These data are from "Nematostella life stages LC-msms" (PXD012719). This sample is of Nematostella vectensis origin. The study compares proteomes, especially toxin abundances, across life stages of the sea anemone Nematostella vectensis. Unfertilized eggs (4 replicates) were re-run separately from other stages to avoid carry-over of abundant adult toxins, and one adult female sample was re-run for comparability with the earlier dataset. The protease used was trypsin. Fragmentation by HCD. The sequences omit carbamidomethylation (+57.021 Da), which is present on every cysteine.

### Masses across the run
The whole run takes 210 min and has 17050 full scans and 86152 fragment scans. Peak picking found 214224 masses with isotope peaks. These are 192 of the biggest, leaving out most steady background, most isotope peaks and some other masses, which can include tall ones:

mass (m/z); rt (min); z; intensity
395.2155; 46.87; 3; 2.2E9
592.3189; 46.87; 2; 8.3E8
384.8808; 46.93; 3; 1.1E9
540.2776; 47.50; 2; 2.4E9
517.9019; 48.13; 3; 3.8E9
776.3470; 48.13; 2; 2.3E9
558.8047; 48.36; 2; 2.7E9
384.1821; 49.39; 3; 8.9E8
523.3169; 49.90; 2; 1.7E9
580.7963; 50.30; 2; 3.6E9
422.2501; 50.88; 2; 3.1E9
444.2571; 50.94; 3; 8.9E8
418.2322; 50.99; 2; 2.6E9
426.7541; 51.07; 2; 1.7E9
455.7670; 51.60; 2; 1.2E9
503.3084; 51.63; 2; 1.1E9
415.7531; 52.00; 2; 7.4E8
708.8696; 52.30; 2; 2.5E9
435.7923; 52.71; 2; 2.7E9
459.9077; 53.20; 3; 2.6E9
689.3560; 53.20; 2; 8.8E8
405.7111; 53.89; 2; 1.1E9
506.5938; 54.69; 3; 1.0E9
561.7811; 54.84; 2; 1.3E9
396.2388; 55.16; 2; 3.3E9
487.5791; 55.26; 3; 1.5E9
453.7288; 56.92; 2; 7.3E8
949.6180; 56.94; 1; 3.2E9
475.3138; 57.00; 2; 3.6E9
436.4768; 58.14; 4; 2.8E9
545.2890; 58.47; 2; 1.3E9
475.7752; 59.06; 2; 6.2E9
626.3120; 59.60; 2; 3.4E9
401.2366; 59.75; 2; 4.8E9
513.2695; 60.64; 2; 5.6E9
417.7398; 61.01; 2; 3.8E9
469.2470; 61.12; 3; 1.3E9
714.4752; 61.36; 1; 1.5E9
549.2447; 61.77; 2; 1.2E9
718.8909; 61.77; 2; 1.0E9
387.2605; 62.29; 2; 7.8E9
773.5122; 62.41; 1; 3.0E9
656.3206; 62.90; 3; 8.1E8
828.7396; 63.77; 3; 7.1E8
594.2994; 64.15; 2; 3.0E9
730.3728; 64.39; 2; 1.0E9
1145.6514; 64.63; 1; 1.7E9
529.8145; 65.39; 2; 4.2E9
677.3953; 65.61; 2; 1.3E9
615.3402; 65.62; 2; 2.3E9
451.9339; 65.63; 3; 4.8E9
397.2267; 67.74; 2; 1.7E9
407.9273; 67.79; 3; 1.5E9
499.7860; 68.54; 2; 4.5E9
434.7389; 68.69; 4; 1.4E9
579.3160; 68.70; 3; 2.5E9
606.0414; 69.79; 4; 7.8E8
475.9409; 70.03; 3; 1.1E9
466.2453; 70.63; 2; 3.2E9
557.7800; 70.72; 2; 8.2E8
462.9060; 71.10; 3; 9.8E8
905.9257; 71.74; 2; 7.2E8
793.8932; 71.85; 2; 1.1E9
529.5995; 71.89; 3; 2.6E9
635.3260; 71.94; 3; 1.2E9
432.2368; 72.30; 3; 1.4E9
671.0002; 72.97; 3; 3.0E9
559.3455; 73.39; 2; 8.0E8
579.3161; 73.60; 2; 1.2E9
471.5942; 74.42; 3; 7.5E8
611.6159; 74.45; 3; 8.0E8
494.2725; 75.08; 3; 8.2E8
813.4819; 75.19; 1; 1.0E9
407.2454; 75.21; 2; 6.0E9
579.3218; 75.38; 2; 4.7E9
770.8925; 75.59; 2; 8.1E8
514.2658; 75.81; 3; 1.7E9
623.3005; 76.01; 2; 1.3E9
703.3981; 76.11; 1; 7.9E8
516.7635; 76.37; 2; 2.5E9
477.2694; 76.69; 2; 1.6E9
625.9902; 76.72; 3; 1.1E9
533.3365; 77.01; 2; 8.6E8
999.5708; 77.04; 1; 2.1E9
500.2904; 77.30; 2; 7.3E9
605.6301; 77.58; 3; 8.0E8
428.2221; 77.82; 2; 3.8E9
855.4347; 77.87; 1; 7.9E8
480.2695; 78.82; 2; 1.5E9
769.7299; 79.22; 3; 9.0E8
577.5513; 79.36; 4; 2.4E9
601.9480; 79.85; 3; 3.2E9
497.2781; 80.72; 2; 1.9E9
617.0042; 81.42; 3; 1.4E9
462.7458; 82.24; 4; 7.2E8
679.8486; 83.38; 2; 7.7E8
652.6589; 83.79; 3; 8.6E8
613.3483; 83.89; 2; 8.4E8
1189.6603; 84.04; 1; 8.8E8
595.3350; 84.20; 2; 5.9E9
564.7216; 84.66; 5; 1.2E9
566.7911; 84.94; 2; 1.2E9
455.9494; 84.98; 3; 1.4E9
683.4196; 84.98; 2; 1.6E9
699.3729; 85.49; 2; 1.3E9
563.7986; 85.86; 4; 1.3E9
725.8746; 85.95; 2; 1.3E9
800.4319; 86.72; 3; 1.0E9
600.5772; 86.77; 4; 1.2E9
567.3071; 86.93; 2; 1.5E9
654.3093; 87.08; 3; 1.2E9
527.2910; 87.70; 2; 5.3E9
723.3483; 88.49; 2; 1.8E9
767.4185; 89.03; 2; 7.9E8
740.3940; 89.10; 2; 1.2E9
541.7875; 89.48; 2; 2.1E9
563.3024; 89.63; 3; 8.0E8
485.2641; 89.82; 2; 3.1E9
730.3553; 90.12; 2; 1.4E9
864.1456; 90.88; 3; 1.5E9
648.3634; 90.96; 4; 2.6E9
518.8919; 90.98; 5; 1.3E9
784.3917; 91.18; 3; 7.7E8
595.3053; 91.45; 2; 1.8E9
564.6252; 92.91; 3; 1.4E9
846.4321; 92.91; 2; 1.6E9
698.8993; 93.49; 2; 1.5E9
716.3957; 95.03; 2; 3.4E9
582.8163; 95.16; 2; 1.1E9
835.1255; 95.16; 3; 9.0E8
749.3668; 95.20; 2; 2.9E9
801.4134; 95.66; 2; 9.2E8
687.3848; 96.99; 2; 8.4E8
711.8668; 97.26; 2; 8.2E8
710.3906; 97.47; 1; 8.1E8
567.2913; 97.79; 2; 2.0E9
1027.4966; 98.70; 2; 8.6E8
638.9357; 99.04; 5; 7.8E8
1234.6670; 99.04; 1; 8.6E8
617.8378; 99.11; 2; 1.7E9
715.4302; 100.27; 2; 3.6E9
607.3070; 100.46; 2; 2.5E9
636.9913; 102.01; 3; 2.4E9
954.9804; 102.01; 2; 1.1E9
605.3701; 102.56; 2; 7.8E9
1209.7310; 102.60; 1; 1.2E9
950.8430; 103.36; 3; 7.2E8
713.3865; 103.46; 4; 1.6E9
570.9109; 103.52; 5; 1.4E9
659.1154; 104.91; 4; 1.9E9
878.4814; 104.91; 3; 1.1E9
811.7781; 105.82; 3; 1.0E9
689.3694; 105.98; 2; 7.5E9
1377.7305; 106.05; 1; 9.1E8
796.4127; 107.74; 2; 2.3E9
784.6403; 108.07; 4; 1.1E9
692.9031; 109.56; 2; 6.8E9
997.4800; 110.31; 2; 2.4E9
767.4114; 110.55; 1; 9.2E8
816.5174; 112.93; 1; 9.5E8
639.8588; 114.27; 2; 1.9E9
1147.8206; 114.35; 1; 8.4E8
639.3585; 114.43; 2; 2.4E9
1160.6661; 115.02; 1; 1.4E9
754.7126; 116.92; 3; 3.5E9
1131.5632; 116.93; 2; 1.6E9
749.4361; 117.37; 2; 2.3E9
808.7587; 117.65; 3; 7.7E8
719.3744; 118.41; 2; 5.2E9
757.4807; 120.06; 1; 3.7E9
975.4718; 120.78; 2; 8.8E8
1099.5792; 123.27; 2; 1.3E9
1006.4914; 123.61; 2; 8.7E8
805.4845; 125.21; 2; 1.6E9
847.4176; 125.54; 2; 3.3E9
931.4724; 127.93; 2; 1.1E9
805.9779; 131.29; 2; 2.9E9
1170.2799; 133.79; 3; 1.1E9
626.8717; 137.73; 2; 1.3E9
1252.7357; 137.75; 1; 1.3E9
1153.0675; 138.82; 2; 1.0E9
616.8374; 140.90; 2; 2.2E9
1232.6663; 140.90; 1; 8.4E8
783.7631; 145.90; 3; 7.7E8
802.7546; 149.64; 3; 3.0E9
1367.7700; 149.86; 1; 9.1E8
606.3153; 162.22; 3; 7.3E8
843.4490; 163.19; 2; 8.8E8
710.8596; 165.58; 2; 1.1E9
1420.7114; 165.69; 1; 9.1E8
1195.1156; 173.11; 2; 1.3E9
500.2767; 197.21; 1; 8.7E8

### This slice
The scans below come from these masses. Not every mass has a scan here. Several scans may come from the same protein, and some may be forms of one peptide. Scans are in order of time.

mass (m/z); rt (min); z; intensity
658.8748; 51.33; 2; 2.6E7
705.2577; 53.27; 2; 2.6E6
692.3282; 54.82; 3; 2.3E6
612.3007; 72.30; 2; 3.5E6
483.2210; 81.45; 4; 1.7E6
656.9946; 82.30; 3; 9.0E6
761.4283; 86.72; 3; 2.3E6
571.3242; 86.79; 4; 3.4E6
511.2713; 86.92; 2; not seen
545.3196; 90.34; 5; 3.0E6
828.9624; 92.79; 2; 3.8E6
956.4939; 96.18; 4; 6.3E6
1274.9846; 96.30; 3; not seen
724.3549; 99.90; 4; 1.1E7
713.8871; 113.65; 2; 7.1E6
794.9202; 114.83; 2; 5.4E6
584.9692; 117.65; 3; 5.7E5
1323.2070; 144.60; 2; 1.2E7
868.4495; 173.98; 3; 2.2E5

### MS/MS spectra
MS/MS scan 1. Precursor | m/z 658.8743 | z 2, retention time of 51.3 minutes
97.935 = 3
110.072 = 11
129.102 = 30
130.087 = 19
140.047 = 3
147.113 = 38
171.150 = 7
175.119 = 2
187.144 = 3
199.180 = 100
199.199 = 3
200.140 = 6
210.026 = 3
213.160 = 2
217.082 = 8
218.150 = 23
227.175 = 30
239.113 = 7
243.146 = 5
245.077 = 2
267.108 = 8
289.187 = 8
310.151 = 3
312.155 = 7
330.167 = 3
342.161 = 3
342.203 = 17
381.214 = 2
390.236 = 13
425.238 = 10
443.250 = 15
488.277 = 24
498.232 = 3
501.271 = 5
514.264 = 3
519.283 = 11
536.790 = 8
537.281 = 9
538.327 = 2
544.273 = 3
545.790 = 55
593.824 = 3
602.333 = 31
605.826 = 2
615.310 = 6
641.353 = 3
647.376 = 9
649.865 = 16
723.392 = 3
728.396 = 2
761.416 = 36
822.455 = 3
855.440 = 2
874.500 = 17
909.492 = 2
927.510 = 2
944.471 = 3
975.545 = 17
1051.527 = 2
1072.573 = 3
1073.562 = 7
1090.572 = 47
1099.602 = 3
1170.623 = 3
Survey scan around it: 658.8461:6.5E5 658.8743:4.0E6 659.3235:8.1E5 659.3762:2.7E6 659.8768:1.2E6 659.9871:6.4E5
Candidate: LLDTINKETAAK (fair)
Ions assigned: 147.11 y1; 218.15 y2; 289.19 y3; 390.24 y4; 519.28 y5; 647.38 y6; 761.42 y7; 381.21 y7 2+; 874.50 y8; 975.55 y9; 488.28 y9 2+; 1090.57 y10; 545.79 y10 2+; 602.33 y11 2+; 227.18 b2; 342.20 b3; 443.25 b4; 927.51 b8; 1099.60 b10; 129.10 y1-H2O; 130.09 y1-NH3; 200.14 y2-H2O; 501.27 y5-H2O; 1072.57 y10-H2O; 536.79 y10-H2O 2+; 537.28 y10-NH3 2+; 593.82 y11-NH3 2+; 425.24 b4-H2O; 538.33 b5-H2O; 199.18 a2; 649.87 p-H2O 2+; 217.08 DT internal; 243.15 NK internal; 312.16 LDT-H2O internal; 330.17 LDT internal

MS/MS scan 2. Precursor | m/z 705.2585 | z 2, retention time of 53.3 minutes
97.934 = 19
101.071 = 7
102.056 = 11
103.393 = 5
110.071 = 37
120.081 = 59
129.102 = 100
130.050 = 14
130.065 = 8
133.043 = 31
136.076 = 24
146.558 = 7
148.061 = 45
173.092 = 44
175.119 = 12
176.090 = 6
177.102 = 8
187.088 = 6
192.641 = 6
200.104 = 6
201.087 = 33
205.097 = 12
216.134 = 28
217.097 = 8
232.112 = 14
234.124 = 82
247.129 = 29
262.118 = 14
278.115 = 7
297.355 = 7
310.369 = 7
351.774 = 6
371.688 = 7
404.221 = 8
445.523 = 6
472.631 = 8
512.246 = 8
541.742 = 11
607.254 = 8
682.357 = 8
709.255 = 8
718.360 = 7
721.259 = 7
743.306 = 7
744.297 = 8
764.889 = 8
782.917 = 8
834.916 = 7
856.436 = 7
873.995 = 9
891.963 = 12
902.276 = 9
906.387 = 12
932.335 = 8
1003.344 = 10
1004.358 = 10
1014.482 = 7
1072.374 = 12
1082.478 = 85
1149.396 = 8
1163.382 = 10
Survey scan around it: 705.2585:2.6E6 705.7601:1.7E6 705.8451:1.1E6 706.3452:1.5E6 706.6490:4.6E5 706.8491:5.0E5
Candidate: NFDEEHCACVE (firm)
Ions assigned: 148.06 y1; 247.13 y2; 262.12 b2; 932.34 b7; 1003.34 b8; 1163.38 b9; 130.05 y1-H2O; 234.12 a2; 102.06 immonium E; 110.07 immonium H; 120.08 immonium F; 133.04 immonium C(cam)

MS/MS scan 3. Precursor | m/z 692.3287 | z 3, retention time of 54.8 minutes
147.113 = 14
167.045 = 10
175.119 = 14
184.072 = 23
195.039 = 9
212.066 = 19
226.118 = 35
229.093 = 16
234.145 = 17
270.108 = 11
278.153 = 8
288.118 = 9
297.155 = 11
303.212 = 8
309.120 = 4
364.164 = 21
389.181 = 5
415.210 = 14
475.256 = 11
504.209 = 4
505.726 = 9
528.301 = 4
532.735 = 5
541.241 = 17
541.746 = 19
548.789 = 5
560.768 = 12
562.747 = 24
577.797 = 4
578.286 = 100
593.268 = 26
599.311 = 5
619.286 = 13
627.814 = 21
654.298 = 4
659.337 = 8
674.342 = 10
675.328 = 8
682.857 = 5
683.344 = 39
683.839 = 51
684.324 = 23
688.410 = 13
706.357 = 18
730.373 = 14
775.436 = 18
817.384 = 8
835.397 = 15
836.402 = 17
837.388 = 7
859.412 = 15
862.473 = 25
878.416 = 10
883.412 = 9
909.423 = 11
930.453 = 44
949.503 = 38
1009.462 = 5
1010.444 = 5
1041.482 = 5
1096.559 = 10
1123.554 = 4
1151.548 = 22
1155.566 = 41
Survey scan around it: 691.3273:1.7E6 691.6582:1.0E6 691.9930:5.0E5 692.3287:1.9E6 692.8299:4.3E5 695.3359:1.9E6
Candidate: no peptide assigned

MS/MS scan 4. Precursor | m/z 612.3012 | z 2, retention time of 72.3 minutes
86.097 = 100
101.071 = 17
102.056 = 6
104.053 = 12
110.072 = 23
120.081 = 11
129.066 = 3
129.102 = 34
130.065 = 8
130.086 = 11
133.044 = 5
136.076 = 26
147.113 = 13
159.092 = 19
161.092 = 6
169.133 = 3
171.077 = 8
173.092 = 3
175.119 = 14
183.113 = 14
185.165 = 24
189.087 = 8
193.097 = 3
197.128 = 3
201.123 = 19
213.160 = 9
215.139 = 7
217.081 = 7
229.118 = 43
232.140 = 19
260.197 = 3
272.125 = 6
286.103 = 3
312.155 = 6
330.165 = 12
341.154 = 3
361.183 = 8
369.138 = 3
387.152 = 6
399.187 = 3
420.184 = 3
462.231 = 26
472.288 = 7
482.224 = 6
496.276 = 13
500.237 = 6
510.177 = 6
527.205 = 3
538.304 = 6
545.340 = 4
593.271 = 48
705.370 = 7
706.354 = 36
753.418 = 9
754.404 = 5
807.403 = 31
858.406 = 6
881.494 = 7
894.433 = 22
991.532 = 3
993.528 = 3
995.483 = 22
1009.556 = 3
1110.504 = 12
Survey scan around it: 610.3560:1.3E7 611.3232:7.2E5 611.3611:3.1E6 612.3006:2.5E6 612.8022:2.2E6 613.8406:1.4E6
Candidate: LDTSTLMTEGR (firm)
Ions assigned: 175.12 y1; 232.14 y2; 361.18 y3; 462.23 y4; 593.27 y5; 706.35 y6; 807.40 y7; 894.43 y8; 995.48 y9; 1110.50 y10; 229.12 b2; 330.17 b3; 312.16 b3-H2O; 399.19 b4-H2O; 500.24 b5-H2O; 201.12 a2; 161.09 TS-CO internal; 171.08 TS-H2O internal; 189.09 TS internal; 197.13 TL-H2O internal; 215.14 TL internal; 217.08 DT internal; 86.10 immonium L/I; 102.06 immonium E; 104.05 immonium M

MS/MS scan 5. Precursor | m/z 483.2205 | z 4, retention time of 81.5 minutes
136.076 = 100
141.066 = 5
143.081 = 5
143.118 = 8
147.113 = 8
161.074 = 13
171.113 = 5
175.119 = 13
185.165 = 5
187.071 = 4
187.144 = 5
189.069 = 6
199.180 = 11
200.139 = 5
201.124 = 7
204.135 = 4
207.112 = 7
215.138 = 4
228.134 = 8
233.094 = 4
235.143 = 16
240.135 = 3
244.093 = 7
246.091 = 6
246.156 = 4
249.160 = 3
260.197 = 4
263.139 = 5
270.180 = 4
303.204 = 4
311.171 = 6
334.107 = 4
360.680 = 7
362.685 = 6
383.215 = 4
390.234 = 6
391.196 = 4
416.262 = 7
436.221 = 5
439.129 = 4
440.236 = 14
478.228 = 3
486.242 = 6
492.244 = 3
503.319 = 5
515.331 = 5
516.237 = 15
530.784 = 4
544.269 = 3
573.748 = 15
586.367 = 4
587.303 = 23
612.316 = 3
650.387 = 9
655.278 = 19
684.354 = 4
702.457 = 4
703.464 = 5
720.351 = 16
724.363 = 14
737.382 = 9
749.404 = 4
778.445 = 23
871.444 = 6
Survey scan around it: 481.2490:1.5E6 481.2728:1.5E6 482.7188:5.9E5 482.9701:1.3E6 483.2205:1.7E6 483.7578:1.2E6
Candidate: VYADGIYDCFHFGHAR via the M+2 peak (firm)
Ions assigned: 175.12 y1; 246.16 y2; 383.22 y3; 440.24 y4; 587.30 y5; 724.36 y6; 362.69 y6 2+; 436.22 y7 2+; 516.24 y8 2+; 573.75 y9 2+; 655.28 y10 2+; 263.14 b2; 235.14 a2; 143.12 GI-CO internal; 171.11 GI internal; 187.07 AD internal; 244.09 ADG internal; 439.13 YDC internal; 136.08 immonium Y

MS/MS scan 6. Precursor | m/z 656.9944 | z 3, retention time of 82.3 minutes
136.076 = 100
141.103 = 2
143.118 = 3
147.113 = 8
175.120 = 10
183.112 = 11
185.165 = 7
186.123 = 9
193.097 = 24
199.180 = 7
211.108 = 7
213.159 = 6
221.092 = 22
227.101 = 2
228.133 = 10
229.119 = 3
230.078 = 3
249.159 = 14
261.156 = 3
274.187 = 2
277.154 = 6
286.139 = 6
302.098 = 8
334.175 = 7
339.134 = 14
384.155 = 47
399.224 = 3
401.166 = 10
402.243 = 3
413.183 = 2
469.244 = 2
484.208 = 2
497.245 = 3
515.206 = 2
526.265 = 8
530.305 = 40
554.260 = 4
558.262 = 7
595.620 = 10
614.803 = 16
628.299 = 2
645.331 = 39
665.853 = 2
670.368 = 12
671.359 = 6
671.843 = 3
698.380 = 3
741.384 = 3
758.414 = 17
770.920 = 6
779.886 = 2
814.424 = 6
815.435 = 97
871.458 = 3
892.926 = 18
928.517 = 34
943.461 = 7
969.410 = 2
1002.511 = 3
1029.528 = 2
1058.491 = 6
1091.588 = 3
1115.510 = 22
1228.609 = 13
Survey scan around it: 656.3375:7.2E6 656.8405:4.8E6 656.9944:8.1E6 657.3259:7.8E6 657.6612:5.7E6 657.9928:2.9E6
Candidate: LNDGEVIIGDGGMTHALEK (good)
Ions assigned: 147.11 y1; 698.38 y6; 943.46 y9; 1058.49 y10; 1115.51 y11; 558.26 y11 2+; 1228.61 y12; 614.80 y12 2+; 228.13 b2; 628.30 b6; 741.38 b7; 211.11 b2-NH3
Apparently also in the isolation window: GYYLGIDGAQVR/2 at m/z 656.34, with 175.12 y1; 221.09 b2; 274.19 y2; 384.16 b3; 402.24 y3; 530.31 y5; 554.26 b5; 645.33 y6; 758.41 y7; 815.44 y8; 928.52 y9; 1091.59 y10

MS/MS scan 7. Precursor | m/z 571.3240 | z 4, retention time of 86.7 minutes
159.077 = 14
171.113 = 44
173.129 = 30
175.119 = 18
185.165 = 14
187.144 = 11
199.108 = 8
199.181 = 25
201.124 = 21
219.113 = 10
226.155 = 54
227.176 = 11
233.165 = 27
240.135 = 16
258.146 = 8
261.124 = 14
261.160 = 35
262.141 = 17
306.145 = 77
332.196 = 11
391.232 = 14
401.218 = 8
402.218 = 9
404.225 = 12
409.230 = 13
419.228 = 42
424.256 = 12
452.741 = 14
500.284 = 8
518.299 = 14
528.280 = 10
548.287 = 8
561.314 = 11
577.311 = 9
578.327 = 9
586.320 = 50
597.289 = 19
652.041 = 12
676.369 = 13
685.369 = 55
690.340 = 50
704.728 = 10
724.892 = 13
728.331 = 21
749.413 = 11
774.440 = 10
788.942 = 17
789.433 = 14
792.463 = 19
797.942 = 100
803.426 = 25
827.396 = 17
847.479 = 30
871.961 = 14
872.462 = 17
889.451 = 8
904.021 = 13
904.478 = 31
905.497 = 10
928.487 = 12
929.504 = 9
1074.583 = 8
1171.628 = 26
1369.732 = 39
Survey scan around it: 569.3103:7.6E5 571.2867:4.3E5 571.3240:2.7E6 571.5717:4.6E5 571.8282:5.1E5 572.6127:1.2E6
Candidate: GISAFLVPKPTPGLTLGNKEDK (firm)
Ions assigned: 262.14 y2; 690.34 y6; 803.43 y7; 402.22 y7 2+; 904.48 y8; 452.74 y8 2+; 1074.58 y10; 1171.63 y11; 586.32 y11 2+; 1369.73 y13; 685.37 y13 2+; 749.41 y14 2+; 797.94 y15 2+; 847.48 y16 2+; 904.02 y17 2+; 652.04 y18 3+; 704.73 y20 3+; 171.11 b2; 258.15 b3; 500.28 y9-H2O 2+; 577.31 y11-H2O 2+; 676.37 y13-H2O 2+; 788.94 y15-H2O 2+; 789.43 y15-NH3 2+; 240.14 b3-H2O; 159.08 SA internal; 173.13 IS-CO internal; 199.11 PT internal; 201.12 IS internal; 219.11 AF internal; 226.16 PK internal; 233.17 FL-CO internal; 261.16 FL internal; 306.15 SAF internal; 332.20 AFL internal; 419.23 ISAF internal; 424.26 PKPT internal; 578.33 PKPTPG internal

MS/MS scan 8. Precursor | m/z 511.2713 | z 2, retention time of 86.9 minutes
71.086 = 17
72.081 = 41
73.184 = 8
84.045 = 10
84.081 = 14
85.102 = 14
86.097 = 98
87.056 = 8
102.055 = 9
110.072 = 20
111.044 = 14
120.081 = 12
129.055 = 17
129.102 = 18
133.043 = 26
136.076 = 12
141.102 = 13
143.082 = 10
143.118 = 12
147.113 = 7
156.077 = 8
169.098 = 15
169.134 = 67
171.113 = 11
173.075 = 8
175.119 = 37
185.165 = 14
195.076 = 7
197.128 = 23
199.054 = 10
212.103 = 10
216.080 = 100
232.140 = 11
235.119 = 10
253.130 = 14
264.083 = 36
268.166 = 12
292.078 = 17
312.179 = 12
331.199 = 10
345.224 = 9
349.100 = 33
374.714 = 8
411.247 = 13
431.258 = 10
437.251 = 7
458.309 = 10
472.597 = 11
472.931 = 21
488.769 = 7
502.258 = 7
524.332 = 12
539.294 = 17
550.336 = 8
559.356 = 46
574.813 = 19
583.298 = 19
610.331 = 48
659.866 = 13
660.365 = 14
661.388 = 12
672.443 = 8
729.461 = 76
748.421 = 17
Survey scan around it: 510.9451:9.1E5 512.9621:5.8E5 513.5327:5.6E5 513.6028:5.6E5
Candidate: CMGITLLGR via the M+1 peak (firm)
Ions assigned: 175.12 y1; 232.14 y2; 345.22 y3; 458.31 y4; 559.36 y5; 672.44 y6; 729.46 y7; 292.08 b2; 349.10 b3; 133.04 a1; 264.08 a2; 502.26 p-NH3 2+; 86.10 immonium L/I

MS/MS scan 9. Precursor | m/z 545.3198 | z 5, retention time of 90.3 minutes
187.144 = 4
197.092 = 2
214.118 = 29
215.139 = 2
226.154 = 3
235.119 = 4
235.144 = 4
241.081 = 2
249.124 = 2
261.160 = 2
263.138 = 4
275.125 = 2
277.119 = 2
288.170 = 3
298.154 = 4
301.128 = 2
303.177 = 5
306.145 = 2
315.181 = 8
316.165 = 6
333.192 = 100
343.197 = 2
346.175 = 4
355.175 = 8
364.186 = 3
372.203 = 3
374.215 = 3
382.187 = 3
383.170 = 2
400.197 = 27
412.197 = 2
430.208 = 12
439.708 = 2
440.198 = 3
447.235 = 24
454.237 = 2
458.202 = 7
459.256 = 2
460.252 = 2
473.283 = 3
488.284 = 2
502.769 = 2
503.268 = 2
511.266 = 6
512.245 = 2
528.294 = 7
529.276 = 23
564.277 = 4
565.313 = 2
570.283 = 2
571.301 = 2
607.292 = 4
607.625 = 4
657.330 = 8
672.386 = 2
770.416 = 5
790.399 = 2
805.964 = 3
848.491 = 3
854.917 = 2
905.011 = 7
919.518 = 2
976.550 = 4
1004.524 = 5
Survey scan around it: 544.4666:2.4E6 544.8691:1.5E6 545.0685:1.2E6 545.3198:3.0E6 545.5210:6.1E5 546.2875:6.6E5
Candidate: GISAFLVPKPTPGLTLGNKEDKLGIR via the M+1 peak (speculative)
Ions assigned: 565.31 y10 2+; 672.39 y12 2+; 805.96 y15 2+; 905.01 y17 2+; 528.29 y9-NH3 2+

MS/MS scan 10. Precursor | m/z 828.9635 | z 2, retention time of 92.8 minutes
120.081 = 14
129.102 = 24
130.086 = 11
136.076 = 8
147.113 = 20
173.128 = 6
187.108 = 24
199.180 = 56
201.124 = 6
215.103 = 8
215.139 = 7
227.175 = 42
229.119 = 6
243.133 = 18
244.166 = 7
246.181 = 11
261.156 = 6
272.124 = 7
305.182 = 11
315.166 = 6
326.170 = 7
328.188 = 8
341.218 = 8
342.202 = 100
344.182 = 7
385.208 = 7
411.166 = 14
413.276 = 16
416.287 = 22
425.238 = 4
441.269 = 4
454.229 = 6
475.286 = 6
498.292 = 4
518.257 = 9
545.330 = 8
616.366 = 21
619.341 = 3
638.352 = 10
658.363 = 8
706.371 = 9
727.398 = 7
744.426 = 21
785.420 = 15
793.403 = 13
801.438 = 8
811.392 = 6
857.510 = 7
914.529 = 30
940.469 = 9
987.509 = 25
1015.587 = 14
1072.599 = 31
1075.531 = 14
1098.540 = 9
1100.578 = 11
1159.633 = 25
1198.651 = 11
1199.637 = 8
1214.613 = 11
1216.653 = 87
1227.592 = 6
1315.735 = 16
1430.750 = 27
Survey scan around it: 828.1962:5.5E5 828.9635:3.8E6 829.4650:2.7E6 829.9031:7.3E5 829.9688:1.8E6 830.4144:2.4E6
Candidate: ILDVGSGTGLQAEGLVK (firm)
Ions assigned: 147.11 y1; 246.18 y2; 416.29 y4; 545.33 y5; 616.37 y6; 744.43 y7; 857.51 y8; 914.53 y9; 1015.59 y10; 1072.60 y11; 1159.63 y12; 1216.65 y13; 658.36 y14 2+; 1430.75 y15; 227.18 b2; 342.20 b3; 441.27 b4; 498.29 b5; 129.10 y1-H2O; 130.09 y1-NH3; 727.40 y7-NH3; 1198.65 y13-H2O; 1199.64 y13-NH3; 199.18 a2; 413.28 a4; 187.11 DV-CO internal; 201.12 LD-CO internal; 215.10 DV internal; 229.12 LD internal; 272.12 DVG internal; 328.19 LDV internal; 385.21 LDVG internal

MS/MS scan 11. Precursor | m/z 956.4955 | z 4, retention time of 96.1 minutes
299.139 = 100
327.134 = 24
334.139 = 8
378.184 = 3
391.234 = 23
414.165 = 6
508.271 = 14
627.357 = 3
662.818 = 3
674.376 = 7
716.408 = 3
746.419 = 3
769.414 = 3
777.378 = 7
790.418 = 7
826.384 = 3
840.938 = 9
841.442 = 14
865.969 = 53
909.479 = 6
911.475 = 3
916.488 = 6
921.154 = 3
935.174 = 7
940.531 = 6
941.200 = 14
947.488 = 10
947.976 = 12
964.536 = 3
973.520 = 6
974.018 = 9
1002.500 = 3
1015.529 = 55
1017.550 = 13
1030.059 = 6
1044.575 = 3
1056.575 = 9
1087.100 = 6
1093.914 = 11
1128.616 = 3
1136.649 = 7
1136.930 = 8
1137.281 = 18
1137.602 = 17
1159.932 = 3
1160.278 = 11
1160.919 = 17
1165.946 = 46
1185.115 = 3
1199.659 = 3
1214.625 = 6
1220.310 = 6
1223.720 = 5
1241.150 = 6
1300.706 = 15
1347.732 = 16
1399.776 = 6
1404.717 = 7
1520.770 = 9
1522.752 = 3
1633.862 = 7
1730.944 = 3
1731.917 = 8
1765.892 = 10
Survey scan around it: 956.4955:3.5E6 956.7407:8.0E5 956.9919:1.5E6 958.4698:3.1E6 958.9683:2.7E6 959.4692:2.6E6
Candidate: YYSENDCAPRPVVVILNTPPHVTAIPQYTTLHR via the M+1 peak (fair); else YYSEN(+0.98)DCAPRPVVVILNTPPHVTAIPQYTTLHR (speculative)
The extra dalton could be deamidation or an isotope peak.
Ions assigned, taking the likeliest candidate: 627.36 y5; 790.42 y6; 1015.53 y8; 508.27 y8 2+; 1128.62 y9; 1199.66 y10; 1300.71 y11; 1399.78 y12; 1633.86 y14; 1730.94 y15; 865.97 y15 2+; 916.49 y16 2+; 973.52 y17 2+; 1030.06 y18 2+; 940.53 y25 3+; 1017.55 y27 3+; 1093.91 y29 3+; 1136.93 y30 3+; 1165.95 y31 3+; 1220.31 y32 3+; 327.13 b2; 414.17 b3; 299.14 a2; 974.02 y17 2+ 13C

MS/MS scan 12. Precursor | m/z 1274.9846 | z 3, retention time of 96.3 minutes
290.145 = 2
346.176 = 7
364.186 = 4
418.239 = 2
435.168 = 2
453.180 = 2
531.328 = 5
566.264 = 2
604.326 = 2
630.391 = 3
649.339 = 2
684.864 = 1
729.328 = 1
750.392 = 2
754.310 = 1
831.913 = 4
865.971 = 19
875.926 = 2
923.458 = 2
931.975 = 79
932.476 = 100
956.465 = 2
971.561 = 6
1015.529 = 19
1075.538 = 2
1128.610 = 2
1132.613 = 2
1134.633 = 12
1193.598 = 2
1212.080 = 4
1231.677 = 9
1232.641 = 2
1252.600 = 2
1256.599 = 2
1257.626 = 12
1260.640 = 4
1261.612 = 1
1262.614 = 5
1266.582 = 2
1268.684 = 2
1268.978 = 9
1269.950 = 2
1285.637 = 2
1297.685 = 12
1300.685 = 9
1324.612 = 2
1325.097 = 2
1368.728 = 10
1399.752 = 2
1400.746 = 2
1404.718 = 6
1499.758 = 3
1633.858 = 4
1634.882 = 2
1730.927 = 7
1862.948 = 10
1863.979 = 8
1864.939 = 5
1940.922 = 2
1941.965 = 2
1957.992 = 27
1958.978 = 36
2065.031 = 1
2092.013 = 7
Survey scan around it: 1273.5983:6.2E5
Candidate: YYSENDCAPRPVVVILNTPPHVTAIPQYTTLHR via the M+1 peak (tentative)
Ions assigned: 1015.53 y8; 1128.61 y9; 1300.69 y11; 1399.75 y12; 1633.86 y14; 1730.93 y15; 865.97 y15 2+; 2092.01 b18; 1212.08 b21 2+; 1261.61 b22 2+; 1252.60 b22-H2O 2+; 1268.98 p-NH3 3+; 1400.75 y12 13C

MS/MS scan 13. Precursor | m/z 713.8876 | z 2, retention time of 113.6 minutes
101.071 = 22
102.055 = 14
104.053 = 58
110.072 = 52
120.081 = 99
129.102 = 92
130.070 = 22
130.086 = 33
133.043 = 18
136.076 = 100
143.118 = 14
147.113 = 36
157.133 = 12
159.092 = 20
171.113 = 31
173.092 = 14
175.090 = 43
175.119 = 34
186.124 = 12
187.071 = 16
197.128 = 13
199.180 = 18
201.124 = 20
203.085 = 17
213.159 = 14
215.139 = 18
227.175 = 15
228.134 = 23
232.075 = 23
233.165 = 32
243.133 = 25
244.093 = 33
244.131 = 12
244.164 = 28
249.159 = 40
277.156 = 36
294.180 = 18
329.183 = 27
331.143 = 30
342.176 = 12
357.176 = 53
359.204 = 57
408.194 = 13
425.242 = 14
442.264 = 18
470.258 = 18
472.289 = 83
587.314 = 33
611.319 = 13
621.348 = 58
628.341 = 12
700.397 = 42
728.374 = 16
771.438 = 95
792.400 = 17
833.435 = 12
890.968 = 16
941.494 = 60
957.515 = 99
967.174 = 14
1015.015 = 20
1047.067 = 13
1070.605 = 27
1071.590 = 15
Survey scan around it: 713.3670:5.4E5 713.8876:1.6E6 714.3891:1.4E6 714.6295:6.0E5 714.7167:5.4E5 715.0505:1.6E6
Candidate: LGGELWALDIPSR (firm)
Ions assigned: 175.12 y1; 359.20 y3; 472.29 y4; 587.31 y5; 700.40 y6; 771.44 y7; 957.52 y8; 1070.61 y9; 171.11 b2; 228.13 b3; 357.18 b4; 470.26 b5; 342.18 y3-NH3; 143.12 a2; 329.18 a4; 442.26 a5; 244.09 GGE internal; 102.06 immonium E; 159.09 immonium W

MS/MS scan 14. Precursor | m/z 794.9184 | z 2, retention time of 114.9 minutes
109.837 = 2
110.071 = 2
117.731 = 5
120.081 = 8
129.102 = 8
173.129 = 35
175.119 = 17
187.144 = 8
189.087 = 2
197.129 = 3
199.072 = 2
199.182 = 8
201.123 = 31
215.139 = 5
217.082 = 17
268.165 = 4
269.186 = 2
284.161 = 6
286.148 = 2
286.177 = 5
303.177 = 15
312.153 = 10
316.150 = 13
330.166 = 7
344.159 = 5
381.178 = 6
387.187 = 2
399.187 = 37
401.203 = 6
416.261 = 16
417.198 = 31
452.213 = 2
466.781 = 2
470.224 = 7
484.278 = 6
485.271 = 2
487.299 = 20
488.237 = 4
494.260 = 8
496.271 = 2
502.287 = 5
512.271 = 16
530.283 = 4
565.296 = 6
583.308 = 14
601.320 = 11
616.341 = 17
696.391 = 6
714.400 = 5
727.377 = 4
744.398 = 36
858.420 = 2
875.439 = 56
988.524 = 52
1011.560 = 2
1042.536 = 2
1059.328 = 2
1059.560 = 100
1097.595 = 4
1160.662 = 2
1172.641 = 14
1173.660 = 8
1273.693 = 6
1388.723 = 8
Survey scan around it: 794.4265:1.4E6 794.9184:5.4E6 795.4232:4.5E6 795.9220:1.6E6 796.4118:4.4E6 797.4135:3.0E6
Candidate: SLDTIALMQEAIQR (firm)
Ions assigned: 175.12 y1; 303.18 y2; 416.26 y3; 487.30 y4; 616.34 y5; 744.40 y6; 875.44 y7; 988.52 y8; 1059.56 y9; 1172.64 y10; 1273.69 y11; 1388.72 y12; 201.12 b2; 316.15 b3; 417.20 b4; 530.28 b5; 601.32 b6; 714.40 b7; 286.15 y2-NH3; 727.38 y6-NH3; 858.42 y7-NH3; 1042.54 y9-NH3; 399.19 b4-H2O; 512.27 b5-H2O; 583.31 b6-H2O; 696.39 b7-H2O; 173.13 a2; 502.29 a5; 187.14 TI-CO internal; 189.09 DT-CO internal; 197.13 TI-H2O internal; 199.07 DT-H2O internal; 215.14 TI internal; 217.08 DT internal; 268.17 TIA-H2O internal; 286.18 TIA internal; 312.15 LDT-H2O internal; 330.17 LDT internal; 401.20 DTIA internal

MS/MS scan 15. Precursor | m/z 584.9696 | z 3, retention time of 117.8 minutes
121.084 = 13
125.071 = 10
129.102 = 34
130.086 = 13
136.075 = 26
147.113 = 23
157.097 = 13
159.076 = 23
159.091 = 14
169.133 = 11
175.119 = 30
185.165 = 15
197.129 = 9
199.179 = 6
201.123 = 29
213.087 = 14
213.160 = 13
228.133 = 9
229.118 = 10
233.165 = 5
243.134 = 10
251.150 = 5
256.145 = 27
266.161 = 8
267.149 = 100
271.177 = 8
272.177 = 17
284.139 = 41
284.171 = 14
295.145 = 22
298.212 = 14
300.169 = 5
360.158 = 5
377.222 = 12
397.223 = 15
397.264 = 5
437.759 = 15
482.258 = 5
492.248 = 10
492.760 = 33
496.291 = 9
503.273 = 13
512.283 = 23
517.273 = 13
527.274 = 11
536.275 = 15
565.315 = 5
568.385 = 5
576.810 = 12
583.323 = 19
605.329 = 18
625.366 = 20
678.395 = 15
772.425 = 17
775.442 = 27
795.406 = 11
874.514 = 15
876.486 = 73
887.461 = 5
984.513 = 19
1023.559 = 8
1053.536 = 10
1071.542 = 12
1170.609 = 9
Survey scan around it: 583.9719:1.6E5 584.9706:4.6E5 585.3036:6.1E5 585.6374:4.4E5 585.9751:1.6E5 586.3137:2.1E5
Candidate: DAPWIVSPDFIDIHK (firm)
Ions assigned: 147.11 y1; 284.17 y2; 512.28 y4; 625.37 y5; 887.46 y7; 984.51 y8; 492.76 y8 2+; 1071.54 y9; 536.28 y9 2+; 1170.61 y10; 129.10 y1-H2O; 130.09 y1-NH3; 266.16 y2-H2O; 1053.54 y9-H2O; 527.27 y9-H2O 2+; 576.81 y10-H2O 2+; 159.08 a2; 397.22 PWI internal; 496.29 PWIV internal; 583.32 PWIVS internal; 159.09 immonium W

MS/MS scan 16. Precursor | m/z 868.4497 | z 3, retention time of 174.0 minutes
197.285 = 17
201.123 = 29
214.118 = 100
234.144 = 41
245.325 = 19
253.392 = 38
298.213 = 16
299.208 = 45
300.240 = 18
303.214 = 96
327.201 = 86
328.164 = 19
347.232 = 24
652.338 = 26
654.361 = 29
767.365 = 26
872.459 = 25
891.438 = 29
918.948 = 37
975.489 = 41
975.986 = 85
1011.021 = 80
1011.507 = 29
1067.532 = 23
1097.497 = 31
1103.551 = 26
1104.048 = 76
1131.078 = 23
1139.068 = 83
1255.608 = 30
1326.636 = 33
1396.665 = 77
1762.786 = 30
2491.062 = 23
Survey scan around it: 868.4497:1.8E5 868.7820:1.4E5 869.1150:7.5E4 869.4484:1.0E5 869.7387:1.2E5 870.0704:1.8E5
Candidate: (+43.01)-IGIAGQALGIAQAALDCAVDYADKR (speculative)
Ions assigned: 303.21 y2; 652.34 y5; 767.37 y6; 1097.50 y9; 1396.67 y12; 918.95 y17 2+; 975.49 y18 2+; 1011.02 y19 2+; 1103.55 y21 2+; 1139.07 y22 2+; 214.12 b2; 327.20 b3; 654.36 b7; 299.21 a3; 328.16 AGQA internal; 975.99 y18 2+ 13C

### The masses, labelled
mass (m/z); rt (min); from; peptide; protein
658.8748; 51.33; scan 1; LLDTINKETAAK (uncertain); -
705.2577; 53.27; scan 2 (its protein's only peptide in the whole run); NFDEEHCACVE; Uncharacterized protein (A7RTL5) (rests on one peptide)
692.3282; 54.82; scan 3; unknown; -
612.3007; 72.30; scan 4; LDTSTLMTEGR; Piwi2 (A0A286RTI8)
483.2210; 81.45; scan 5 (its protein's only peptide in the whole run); VYADGIYDCFHFGHAR via the M+2 peak; choline-phosphate cytidylyltransferase (A7SAC0) (rests on one peptide)
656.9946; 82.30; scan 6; LNDGEVIIGDGGMTHALEK; Hcy-binding domain-containing protein (A7RIN5)
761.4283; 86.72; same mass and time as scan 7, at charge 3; GISAFLVPKPTPGLTLGNKEDK; Short-chain specific acyl-CoA dehydrogenase, mitochondrial (A7RMA8)
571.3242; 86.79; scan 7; GISAFLVPKPTPGLTLGNKEDK; Short-chain specific acyl-CoA dehydrogenase, mitochondrial (A7RMA8)
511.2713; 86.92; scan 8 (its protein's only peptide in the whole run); CMGITLLGR via the M+1 peak; Uncharacterized protein (A7RTL5) (rests on one peptide)
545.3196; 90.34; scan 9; GISAFLVPKPTPGLTLGNKEDKLGIR via the M+1 peak (only a guess); Short-chain specific acyl-CoA dehydrogenase, mitochondrial (A7RMA8), if the peptide is right
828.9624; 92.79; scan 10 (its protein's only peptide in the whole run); ILDVGSGTGLQAEGLVK; Methyltransferase type 11 domain-containing protein (A7SL24) (rests on one peptide)
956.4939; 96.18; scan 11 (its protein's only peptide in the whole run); YYSENDCAPRPVVVILNTPPHVTAIPQYTTLHR via the M+1 peak (uncertain); Uncharacterized protein (A7RTL5) (rests on one peptide)
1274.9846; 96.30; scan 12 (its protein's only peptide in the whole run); YYSENDCAPRPVVVILNTPPHVTAIPQYTTLHR via the M+1 peak (uncertain); Uncharacterized protein (A7RTL5), if the peptide is right (rests on one peptide)
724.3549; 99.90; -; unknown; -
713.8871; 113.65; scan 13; LGGELWALDIPSR; Piwi2 (A0A286RTI8)
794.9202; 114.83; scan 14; SLDTIALMQEAIQR; Hcy-binding domain-containing protein (A7RIN5)
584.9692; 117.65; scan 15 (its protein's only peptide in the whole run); DAPWIVSPDFIDIHK; choline-phosphate cytidylyltransferase (A7SAC0) (rests on one peptide)
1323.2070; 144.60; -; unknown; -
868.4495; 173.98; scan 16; (+43.01)-IGIAGQALGIAQAALDCAVDYADKR (only a guess); Short-chain specific acyl-CoA dehydrogenase, mitochondrial (A7RMA8), if the peptide is right

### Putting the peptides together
- Scans 2, 8 and 11: 3 peptides of Uncharacterized protein (NEMVEDRAFT_v1g240587, A7RTL5). These scans cover residues 87-128 and 245-255 of its 255 residues. Scan 12 may belong here too.
- Scans 4 and 13: 2 peptides of Piwi2 (A0A286RTI8). These scans cover residues 637-647 and 804-816 of its 1057 residues.
- Scans 5 and 15: 2 peptides of choline-phosphate cytidylyltransferase (NEMVEDRAFT_v1g110742, A7SAC0). These scans cover residues 5-20 and 75-89 of its 165 residues.
- Scans 6 and 14: 2 peptides of Hcy-binding domain-containing protein (NEMVEDRAFT_v1g178461, A7RIN5). These scans cover residues 11-29 and 217-230 of its 374 residues.